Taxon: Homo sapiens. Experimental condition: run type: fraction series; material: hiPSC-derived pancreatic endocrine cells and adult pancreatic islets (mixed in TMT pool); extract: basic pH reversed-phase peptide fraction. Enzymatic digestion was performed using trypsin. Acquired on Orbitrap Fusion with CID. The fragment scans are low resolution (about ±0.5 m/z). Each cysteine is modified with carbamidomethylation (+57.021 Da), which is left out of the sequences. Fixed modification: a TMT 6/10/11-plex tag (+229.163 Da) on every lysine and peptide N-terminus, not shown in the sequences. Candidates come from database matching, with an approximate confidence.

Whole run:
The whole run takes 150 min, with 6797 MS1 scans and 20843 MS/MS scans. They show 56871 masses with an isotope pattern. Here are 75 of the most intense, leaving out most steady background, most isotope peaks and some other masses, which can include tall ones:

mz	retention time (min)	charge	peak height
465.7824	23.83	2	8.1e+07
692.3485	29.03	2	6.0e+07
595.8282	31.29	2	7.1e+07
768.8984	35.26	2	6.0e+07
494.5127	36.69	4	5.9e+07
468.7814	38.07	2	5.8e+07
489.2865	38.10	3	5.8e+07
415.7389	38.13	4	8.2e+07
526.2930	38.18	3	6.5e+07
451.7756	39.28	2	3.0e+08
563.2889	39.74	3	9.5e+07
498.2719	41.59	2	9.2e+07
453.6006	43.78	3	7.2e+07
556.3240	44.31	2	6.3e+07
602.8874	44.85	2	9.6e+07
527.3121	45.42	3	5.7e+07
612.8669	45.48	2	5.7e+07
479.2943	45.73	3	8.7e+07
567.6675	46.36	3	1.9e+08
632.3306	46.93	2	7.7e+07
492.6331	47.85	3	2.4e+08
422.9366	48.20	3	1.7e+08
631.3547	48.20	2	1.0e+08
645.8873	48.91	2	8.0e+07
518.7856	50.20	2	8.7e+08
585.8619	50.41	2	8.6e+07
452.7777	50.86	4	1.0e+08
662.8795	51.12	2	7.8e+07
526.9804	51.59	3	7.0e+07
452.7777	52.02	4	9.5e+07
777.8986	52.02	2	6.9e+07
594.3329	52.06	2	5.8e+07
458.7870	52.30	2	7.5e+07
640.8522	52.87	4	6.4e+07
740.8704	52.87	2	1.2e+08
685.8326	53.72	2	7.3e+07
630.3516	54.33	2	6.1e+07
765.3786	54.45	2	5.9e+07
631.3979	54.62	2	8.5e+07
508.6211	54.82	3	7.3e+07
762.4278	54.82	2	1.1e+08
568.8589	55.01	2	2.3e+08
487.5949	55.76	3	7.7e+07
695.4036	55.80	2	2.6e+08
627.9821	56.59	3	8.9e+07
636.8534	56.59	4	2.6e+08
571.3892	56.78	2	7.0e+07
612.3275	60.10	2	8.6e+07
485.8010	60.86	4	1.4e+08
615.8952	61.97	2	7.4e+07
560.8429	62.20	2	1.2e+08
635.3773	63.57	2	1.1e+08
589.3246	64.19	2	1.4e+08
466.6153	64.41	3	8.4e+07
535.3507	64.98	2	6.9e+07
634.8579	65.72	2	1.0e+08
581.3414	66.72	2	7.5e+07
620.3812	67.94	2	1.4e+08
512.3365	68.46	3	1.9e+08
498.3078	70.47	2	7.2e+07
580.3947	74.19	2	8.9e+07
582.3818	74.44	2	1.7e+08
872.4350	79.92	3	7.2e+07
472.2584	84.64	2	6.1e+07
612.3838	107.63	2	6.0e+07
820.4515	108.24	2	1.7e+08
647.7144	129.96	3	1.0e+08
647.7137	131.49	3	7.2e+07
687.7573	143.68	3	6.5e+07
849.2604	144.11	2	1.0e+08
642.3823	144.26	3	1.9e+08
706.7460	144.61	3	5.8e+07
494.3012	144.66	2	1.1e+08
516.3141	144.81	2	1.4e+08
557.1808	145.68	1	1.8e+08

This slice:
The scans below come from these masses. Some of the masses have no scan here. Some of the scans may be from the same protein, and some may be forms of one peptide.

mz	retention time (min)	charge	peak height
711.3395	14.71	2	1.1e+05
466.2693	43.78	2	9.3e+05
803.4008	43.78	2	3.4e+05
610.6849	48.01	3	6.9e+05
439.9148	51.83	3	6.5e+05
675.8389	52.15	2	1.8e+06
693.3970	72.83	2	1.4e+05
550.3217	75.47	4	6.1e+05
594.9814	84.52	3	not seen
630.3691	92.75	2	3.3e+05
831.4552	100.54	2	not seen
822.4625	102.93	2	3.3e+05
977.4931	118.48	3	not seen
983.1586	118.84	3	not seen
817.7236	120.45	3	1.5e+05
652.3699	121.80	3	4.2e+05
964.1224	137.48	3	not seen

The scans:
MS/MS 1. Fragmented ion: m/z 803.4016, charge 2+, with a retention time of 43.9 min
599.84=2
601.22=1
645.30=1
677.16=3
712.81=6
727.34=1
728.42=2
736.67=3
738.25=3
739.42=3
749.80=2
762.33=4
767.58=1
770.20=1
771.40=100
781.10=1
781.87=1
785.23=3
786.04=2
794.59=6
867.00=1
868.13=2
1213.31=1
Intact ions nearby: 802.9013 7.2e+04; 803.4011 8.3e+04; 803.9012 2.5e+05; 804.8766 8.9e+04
Ions assigned: -
First choice: unidentified

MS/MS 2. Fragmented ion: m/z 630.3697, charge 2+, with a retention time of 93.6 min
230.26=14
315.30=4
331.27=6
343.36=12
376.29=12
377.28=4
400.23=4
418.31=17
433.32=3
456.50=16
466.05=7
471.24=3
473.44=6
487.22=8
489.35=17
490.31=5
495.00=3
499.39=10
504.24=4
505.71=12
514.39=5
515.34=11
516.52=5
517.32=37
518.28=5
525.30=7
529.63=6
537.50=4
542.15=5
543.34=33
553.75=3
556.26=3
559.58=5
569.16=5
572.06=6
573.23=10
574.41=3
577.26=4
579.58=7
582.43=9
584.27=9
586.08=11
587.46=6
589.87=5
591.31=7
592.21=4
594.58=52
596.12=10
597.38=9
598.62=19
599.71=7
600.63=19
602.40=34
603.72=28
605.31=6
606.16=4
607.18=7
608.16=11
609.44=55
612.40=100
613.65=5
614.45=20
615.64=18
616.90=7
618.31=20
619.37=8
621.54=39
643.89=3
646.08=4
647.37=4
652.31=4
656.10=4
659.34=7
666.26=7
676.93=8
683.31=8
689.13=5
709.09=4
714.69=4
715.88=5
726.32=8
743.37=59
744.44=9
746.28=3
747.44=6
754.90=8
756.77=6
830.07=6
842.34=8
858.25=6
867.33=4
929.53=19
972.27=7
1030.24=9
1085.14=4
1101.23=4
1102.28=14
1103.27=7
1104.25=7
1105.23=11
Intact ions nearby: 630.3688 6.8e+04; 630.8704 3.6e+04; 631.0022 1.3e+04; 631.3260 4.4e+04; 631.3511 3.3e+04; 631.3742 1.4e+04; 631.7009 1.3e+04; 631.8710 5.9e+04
Ions assigned: b1 at 331.27, b2-H2O at 400.23, b2 at 418.31, a3 at 489.35, b3-H2O at 499.39, b3 at 517.32, b3 M+1 at 518.28, b4 at 614.45, precursor-H2O++ at 621.54, y6 at 743.37, y6 M+1 at 744.44, y8 at 929.53
First choice: TSVPPFNLR, confident

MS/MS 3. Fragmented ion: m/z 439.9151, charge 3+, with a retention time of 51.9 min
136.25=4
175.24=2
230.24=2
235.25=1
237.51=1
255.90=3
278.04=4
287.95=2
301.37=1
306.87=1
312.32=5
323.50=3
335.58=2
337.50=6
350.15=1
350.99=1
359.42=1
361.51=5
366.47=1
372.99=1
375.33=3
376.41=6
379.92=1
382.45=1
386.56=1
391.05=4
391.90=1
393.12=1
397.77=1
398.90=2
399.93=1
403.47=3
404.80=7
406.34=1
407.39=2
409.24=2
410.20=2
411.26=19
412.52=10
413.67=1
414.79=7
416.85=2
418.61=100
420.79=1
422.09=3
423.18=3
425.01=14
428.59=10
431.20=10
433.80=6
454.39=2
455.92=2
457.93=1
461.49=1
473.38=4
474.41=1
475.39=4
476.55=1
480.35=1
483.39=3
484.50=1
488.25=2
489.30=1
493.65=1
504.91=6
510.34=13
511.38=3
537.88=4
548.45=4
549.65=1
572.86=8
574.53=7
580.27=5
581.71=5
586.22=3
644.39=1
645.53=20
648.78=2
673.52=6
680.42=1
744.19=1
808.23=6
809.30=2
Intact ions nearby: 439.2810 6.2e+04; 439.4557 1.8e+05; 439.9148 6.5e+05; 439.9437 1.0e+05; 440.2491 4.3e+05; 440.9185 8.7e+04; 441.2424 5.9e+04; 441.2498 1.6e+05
Ions assigned: imm(Y) at 136.25, y4++ at 255.90, y2 at 312.32, b4++ at 323.50, y5++ at 337.50, b5++ at 404.80, y3 at 411.26, y4 at 510.34, y4 M+1 at 511.38, b3 at 574.53, b4 at 645.53, y5 at 673.52
First choice: ALCAYVVHR, confident

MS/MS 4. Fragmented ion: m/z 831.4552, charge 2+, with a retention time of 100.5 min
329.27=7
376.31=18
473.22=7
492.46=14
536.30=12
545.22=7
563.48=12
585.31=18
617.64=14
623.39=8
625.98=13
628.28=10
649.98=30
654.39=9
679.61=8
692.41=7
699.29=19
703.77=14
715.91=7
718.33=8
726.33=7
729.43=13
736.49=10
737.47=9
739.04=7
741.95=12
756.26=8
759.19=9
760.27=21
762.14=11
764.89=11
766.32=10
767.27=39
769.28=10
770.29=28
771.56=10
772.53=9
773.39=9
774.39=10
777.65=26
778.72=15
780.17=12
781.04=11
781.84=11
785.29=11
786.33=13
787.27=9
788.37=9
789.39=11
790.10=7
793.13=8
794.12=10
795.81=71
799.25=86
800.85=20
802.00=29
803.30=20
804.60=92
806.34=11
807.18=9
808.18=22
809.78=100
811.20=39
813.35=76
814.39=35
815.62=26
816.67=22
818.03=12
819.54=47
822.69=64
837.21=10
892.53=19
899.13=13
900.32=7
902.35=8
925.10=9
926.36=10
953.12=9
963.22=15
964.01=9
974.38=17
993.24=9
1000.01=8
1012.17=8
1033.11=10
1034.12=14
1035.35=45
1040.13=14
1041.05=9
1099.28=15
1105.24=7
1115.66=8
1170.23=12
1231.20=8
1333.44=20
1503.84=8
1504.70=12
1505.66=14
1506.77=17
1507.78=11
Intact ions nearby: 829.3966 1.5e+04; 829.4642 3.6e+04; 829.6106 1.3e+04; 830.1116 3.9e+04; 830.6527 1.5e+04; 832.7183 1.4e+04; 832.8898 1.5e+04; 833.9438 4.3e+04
Ions assigned: b1 at 329.27, y1 at 376.31, y2 at 536.30, b3-H2O at 545.22, b4 at 649.98, y3 at 699.29, y4 at 770.29, precursor-H2O++ at 822.69, b6 at 892.53, y7 at 1099.28, y9 at 1333.44
First choice: VYASLEAYCK, probable

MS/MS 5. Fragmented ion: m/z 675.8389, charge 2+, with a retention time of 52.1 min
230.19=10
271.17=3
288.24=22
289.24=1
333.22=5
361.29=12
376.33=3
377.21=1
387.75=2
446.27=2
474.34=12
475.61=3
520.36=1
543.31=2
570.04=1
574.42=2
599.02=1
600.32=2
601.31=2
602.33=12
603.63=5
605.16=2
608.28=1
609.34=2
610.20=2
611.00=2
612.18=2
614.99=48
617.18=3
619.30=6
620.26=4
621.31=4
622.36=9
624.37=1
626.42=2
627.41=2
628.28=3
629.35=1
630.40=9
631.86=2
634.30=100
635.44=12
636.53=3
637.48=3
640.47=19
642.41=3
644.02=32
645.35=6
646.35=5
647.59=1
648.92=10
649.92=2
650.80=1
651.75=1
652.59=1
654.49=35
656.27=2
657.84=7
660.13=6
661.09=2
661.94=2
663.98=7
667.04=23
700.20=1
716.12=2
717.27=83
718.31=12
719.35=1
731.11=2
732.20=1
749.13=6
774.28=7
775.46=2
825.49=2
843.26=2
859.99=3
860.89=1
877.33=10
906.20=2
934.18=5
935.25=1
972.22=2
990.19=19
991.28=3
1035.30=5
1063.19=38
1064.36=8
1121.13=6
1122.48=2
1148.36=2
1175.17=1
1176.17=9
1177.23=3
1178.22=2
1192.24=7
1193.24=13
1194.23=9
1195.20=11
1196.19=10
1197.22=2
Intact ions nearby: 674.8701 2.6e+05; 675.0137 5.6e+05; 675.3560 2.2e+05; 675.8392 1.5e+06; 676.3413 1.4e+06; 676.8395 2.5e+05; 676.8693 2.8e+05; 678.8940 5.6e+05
Ions assigned: y2-NH3 at 271.17, y2 at 288.24, a1 at 333.22, b1 at 361.29, a2 at 446.27, b2 at 474.34, b3 at 602.33, y5-NH3 at 617.18, y5 at 634.30, y5 M+1 at 635.44, precursor-H2O++ at 667.04, b4 at 717.27, b4 M+1 at 718.31, b5 at 774.28, b5 M+1 at 775.46, y7 at 877.33, y8 at 990.19, y8 M+1 at 991.28, b7 at 1063.19, b7 M+1 at 1064.36
First choice: MLQDGCELR, confident

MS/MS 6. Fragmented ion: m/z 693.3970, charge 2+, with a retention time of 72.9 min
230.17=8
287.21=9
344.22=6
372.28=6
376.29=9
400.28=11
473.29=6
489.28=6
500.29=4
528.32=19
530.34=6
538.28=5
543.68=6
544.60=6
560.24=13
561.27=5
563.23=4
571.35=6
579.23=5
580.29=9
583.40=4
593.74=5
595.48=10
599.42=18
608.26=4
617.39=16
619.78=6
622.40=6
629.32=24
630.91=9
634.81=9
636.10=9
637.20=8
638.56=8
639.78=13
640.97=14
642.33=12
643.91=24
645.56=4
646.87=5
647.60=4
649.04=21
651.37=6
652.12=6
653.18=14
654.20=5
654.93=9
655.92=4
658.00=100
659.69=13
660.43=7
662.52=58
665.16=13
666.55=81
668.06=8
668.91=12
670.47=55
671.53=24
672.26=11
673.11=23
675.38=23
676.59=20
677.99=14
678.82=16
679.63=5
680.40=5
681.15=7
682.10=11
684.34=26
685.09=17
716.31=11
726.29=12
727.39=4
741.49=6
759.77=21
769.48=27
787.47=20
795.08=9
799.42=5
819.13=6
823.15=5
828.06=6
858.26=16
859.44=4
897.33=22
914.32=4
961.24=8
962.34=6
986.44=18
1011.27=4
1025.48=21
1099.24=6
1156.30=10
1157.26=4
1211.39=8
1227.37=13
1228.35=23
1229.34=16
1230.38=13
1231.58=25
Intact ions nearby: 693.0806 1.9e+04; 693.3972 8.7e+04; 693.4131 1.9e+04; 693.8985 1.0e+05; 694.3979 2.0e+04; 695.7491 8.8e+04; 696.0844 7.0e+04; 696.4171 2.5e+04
Ions assigned: b1 at 287.21, y2-NH3 at 344.22, a2 at 372.28, b2 at 400.28, y3 at 489.28, a3 at 500.29, b3 at 528.32, a4 at 571.35, b4 at 599.42, y4 at 617.39, b5 at 670.47, b5 M+1 at 671.53, precursor-H2O++ at 684.34, y5 at 716.31, a6 at 741.49, b6 at 769.48, y6 at 787.47, y7 at 858.26, y7 M+1 at 859.44, y8 at 986.44, b8 at 1025.48
First choice: GLQAAVQQWR, confident

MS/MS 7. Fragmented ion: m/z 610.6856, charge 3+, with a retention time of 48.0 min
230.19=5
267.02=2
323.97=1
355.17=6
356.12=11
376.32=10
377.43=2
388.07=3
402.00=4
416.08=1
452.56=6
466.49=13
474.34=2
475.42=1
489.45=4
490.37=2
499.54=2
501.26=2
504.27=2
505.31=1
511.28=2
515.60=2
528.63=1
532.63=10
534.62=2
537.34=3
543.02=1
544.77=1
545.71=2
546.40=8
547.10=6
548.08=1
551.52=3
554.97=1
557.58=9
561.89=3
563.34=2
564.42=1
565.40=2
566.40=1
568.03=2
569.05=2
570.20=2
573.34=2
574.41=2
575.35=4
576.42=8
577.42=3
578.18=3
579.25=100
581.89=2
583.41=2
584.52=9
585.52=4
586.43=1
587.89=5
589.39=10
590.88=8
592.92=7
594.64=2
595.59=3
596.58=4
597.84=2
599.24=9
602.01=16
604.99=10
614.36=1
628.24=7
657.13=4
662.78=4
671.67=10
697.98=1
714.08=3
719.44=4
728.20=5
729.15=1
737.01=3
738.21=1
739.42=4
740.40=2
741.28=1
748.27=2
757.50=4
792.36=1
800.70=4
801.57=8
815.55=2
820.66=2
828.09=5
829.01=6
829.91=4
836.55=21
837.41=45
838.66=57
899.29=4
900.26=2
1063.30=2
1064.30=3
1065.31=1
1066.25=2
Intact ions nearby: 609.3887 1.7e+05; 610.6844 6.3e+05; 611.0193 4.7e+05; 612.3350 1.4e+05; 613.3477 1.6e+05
Ions assigned: y1 at 376.32, y1 M+1 at 377.43, b4++ at 466.49, y2 at 489.45, b5++ at 546.40, y3 at 576.42, y3 M+1 at 577.42, y7++ at 579.25, precursor-H2O+++ at 604.99, b7++ at 671.67, y4 at 739.42, y4 M+1 at 740.40, y8++ at 757.50
First choice: SKQECYSLK, confident

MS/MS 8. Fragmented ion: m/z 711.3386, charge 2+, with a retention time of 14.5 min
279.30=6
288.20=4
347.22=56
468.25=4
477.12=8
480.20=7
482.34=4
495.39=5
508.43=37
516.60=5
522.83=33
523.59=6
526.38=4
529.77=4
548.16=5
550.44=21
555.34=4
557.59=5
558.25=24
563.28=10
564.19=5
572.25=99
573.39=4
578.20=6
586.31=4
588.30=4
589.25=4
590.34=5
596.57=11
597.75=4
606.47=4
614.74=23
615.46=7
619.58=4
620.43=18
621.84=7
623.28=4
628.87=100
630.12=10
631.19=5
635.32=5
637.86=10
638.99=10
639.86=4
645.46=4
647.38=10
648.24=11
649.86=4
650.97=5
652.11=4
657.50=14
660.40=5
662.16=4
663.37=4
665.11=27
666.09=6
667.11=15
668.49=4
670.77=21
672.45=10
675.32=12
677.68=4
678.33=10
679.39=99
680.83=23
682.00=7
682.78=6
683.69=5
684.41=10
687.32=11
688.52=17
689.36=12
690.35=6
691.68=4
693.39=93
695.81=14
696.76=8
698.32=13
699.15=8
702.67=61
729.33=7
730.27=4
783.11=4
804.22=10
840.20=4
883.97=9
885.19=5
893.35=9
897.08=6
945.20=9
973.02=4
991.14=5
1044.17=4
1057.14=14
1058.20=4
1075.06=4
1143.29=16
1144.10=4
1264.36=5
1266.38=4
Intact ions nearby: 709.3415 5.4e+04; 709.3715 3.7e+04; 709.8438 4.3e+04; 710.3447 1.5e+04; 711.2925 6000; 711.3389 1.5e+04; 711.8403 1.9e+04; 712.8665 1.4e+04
Ions assigned: -
First choice: unidentified

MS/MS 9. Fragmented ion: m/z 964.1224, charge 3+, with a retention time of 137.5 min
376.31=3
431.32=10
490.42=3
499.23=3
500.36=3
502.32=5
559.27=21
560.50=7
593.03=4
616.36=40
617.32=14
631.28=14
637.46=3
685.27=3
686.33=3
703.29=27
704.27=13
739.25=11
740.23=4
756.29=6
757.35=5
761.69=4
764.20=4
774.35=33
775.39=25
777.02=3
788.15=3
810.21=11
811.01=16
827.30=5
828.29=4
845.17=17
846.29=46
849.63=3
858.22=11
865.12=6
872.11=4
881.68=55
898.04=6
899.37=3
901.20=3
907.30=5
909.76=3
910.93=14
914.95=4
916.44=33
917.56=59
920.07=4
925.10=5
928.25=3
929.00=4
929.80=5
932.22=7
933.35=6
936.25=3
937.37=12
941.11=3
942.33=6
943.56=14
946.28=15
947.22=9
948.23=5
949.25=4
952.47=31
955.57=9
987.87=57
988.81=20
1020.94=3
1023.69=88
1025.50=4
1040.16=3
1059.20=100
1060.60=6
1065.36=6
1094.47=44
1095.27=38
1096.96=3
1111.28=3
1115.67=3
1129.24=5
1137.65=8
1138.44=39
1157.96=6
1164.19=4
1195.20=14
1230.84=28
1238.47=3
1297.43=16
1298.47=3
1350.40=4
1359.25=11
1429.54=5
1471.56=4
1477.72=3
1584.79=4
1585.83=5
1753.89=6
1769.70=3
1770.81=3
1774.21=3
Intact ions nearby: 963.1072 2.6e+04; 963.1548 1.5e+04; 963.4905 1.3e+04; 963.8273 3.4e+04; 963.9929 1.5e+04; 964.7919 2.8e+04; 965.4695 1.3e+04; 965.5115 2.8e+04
Ions assigned: y3 at 431.32, y4 at 502.32, y5 at 559.27, y6 at 616.36, y6 M+1 at 617.32, y7-H2O at 685.27, y7 at 703.29, y7 M+1 at 704.27, b12++ at 739.25, y8 at 774.35, b14++ at 810.21, b15++ at 846.29, b16++ at 881.68, y10-NH3 at 899.37, y10 at 916.44, b18-H2O++ at 943.56, b18++ at 952.47, b19++ at 987.87, b20++ at 1023.69, b21++ at 1059.20, b22++ at 1094.47, b23++ at 1138.44, b25++ at 1195.20, b26++ at 1230.84, b12 at 1477.72
First choice: GPADM(ox)ASQCWGAAAAAAAAAAASGGAQQR, probable

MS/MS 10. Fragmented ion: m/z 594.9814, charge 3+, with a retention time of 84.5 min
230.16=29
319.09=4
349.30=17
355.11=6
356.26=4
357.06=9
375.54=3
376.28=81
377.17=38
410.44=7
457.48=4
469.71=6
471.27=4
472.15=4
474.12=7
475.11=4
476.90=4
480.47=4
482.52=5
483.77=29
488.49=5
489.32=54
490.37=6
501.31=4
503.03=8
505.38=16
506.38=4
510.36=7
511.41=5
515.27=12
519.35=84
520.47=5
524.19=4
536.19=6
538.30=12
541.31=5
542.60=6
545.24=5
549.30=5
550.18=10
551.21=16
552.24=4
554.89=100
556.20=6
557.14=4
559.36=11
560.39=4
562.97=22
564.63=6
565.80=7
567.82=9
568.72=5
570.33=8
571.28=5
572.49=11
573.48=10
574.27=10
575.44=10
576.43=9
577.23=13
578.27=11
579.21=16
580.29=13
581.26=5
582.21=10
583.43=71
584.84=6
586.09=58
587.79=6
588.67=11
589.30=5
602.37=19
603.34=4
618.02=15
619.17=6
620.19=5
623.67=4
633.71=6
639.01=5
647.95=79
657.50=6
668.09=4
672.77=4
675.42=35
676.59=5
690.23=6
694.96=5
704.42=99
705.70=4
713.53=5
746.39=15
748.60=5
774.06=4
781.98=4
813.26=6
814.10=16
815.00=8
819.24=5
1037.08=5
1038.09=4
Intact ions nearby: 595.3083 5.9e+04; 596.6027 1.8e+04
Ions assigned: y1 at 376.28, y2-H2O at 471.27, b6++ at 483.77, y2 at 489.32, y2 M+1 at 490.37, b7++ at 519.35, b8++ at 554.89, b9++ at 583.43, b10++ at 647.95, y4 at 675.42, y4 M+1 at 676.59, b11++ at 704.42, y5 at 746.39, b5 at 819.24
First choice: NPCAM(ox)FAAGEIK, confident

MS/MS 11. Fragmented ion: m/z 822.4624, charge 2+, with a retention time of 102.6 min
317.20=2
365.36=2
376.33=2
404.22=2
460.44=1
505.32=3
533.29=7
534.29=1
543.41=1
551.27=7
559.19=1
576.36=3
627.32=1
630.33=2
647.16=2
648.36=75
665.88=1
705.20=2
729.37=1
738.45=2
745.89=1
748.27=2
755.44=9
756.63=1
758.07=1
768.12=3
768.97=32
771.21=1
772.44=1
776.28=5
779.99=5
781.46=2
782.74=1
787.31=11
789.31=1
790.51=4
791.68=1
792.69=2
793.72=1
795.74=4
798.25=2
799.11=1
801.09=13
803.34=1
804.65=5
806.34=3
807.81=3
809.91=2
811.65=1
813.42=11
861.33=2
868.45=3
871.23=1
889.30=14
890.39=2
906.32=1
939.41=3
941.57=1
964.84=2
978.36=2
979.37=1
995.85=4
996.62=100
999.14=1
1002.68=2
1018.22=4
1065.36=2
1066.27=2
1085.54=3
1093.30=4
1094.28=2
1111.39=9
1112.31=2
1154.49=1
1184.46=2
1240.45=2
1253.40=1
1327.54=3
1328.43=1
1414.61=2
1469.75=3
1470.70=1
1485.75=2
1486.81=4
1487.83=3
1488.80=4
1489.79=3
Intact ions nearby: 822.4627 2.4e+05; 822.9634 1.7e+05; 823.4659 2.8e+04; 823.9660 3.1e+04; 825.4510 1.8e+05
Ions assigned: -
First choice: no confident match

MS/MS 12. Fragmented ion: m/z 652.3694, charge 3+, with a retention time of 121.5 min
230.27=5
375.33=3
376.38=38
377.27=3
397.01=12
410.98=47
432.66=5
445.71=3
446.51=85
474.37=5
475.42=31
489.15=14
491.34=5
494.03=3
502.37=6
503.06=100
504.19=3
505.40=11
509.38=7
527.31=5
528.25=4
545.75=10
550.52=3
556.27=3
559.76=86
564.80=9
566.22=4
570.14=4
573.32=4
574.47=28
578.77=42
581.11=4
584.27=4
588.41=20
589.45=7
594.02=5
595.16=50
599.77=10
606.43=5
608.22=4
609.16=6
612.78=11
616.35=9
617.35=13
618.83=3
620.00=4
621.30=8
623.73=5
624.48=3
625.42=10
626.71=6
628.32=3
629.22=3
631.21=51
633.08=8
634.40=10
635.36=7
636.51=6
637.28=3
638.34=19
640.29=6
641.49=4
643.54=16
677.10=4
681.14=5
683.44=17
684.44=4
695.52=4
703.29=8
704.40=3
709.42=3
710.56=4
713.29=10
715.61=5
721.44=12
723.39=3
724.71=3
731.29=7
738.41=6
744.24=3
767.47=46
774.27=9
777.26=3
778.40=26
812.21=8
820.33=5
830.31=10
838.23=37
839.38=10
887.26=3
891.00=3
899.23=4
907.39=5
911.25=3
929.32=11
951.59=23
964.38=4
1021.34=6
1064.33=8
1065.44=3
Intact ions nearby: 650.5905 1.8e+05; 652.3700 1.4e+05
Ions assigned: b6++ at 410.98, b7++ at 446.51, b8++ at 503.06, y15+++ at 505.40, b9++ at 559.76, b10++ or y5 at 595.16, y6-H2O at 634.40, b11-H2O++ at 643.54, b5 at 683.44, b5 M+1 at 684.44, y7 at 767.47, b14++ at 774.27, y8 at 838.23, y8 M+1 at 839.38, y9 at 951.59
First choice: VLLGAHALLAN(deam)GSVM(ox)SR, probable

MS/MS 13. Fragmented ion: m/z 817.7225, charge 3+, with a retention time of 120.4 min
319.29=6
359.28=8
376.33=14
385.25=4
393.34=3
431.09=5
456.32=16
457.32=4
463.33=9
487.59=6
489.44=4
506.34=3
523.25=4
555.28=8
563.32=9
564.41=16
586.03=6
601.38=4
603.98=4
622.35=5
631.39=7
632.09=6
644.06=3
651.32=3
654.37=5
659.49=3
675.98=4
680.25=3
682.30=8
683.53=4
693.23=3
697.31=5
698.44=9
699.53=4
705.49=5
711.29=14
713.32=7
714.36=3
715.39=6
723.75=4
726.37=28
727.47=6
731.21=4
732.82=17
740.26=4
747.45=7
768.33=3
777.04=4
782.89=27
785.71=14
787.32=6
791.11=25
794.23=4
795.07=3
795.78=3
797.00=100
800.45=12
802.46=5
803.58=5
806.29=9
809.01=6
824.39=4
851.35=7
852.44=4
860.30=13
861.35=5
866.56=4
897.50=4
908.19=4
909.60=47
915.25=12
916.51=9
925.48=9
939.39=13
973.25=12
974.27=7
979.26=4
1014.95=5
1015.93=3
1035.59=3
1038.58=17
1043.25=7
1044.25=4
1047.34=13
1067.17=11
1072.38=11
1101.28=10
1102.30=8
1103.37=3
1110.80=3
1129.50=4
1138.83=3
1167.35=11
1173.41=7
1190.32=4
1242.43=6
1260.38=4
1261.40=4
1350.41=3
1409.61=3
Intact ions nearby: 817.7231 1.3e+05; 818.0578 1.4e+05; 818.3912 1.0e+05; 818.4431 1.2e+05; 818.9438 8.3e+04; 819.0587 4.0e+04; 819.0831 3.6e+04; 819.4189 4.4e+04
Ions assigned: b2 or y4 at 456.32, y5 at 555.28, y6 at 654.37, y18+++ at 698.44, b4 at 713.32, b4 M+1 at 714.36, b5 at 860.30, b5 M+1 at 861.35, y9 at 915.25, b6 at 973.25, b6 M+1 at 974.27, y10 at 1043.25, y10 M+1 at 1044.25, y18++ at 1047.34, b16++ at 1067.17, b7 or b17-H2O++ at 1101.28, y11 at 1190.32, b8 at 1261.40, y12 at 1350.41
First choice: EPPCFLQCFQGGM(ox)VVHSGR, confident

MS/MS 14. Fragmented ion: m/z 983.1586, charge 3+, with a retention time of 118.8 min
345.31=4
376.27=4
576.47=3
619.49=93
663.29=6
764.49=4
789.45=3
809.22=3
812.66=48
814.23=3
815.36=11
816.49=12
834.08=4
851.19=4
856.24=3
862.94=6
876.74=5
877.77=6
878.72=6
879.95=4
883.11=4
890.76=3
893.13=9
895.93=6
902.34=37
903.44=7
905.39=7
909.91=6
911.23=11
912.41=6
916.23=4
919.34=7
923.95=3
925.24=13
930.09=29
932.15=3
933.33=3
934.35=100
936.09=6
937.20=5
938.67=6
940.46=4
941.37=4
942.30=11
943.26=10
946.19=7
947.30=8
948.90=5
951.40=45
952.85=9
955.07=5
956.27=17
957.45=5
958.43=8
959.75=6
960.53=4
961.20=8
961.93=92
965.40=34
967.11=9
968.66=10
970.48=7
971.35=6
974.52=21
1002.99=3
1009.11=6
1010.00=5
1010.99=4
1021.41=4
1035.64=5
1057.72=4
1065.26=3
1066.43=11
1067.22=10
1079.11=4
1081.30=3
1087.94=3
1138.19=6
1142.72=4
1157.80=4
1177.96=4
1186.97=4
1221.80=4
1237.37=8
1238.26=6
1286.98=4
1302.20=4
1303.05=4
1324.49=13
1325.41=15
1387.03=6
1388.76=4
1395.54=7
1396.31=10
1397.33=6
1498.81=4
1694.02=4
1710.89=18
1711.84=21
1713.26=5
Ions assigned: b1 at 345.31, y1 at 376.27, y3 at 576.47, b7++ at 619.49, b11++ at 812.66, b14++ at 1035.64, b15++ at 1079.11, y18++ or b7 at 1237.37, y19++ at 1302.20, y9 at 1324.49, y13 at 1710.89, y13 M+1 at 1711.84
First choice: DESGFKDPSSDWEMSQSSIK, confident

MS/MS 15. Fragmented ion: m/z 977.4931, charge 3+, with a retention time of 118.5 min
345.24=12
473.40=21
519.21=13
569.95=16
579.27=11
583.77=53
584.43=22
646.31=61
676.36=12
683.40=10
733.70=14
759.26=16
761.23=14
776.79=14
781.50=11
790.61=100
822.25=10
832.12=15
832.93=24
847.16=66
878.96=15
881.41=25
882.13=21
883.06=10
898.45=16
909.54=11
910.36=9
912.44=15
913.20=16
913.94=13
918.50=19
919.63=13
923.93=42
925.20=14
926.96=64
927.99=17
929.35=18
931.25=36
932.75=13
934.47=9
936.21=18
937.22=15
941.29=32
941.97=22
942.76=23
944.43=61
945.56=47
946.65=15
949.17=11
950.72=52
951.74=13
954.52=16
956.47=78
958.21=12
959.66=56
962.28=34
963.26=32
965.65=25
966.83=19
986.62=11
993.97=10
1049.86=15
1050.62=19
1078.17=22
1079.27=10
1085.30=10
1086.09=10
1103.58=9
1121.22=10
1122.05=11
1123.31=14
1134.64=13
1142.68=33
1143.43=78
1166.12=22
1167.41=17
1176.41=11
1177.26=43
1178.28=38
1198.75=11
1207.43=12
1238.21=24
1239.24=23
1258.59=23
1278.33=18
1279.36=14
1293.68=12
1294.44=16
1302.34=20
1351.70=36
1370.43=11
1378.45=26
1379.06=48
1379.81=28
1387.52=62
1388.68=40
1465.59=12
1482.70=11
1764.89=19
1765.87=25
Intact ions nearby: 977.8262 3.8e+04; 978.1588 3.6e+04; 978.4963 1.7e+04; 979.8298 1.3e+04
Ions assigned: b1 at 345.24, b5++ at 519.21, b3 at 579.27, b6++ at 583.77, y5 at 646.31, y11++ at 676.36, b9++ or y12++ at 733.70, y6 at 761.23, b10-H2O++ at 781.50, b10++ at 790.61, b11++ at 847.16, b12++ at 926.96, b16++ at 1143.43, b17-H2O++ at 1198.75, y19++ at 1258.59, y20++ at 1293.68, y11 at 1351.70, b20++ at 1379.06, y12 at 1465.59, y15 at 1764.89, y15 M+1 at 1765.87
First choice: DAYTKEPTTNICVFADEQVDR, confident

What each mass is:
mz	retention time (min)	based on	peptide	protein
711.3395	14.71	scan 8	unknown	-
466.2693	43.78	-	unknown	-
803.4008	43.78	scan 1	unknown	-
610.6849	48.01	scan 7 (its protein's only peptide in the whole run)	SKQECYSLK	FILIP1L (rests on one peptide)
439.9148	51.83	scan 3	ALCAYVVHR	EMILIN3
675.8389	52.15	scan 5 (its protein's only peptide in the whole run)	MLQDGCELR	ERI1 (rests on one peptide)
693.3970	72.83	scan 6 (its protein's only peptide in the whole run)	GLQAAVQQWR	NUDT6 (rests on one peptide)
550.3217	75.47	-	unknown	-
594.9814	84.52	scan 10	NPCAM(ox)FAAGEIK	SVIL
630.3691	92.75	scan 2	TSVPPFNLR	CA14
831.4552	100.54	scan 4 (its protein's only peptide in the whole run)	VYASLEAYCK	RXRA (rests on one peptide)
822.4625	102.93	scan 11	unknown	-
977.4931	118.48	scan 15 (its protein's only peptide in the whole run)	DAYTKEPTTNICVFADEQVDR	L3HYPDH (rests on one peptide)
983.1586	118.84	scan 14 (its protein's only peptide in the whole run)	DESGFKDPSSDWEMSQSSIK	CDC16 (rests on one peptide)
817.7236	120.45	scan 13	EPPCFLQCFQGGM(ox)VVHSGR	SVIL
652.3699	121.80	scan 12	VLLGAHALLAN(deam)GSVM(ox)SR	EIF2B4
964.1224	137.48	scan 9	GPADM(ox)ASQCWGAAAAAAAAAAASGGAQQR	ARID1A

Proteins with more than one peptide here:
- Scans 10 and 13: 2 peptides of Supervillin (SVIL, O95425). These scans cover residues 1099-1110 and 1851-1869 of its 2214 residues.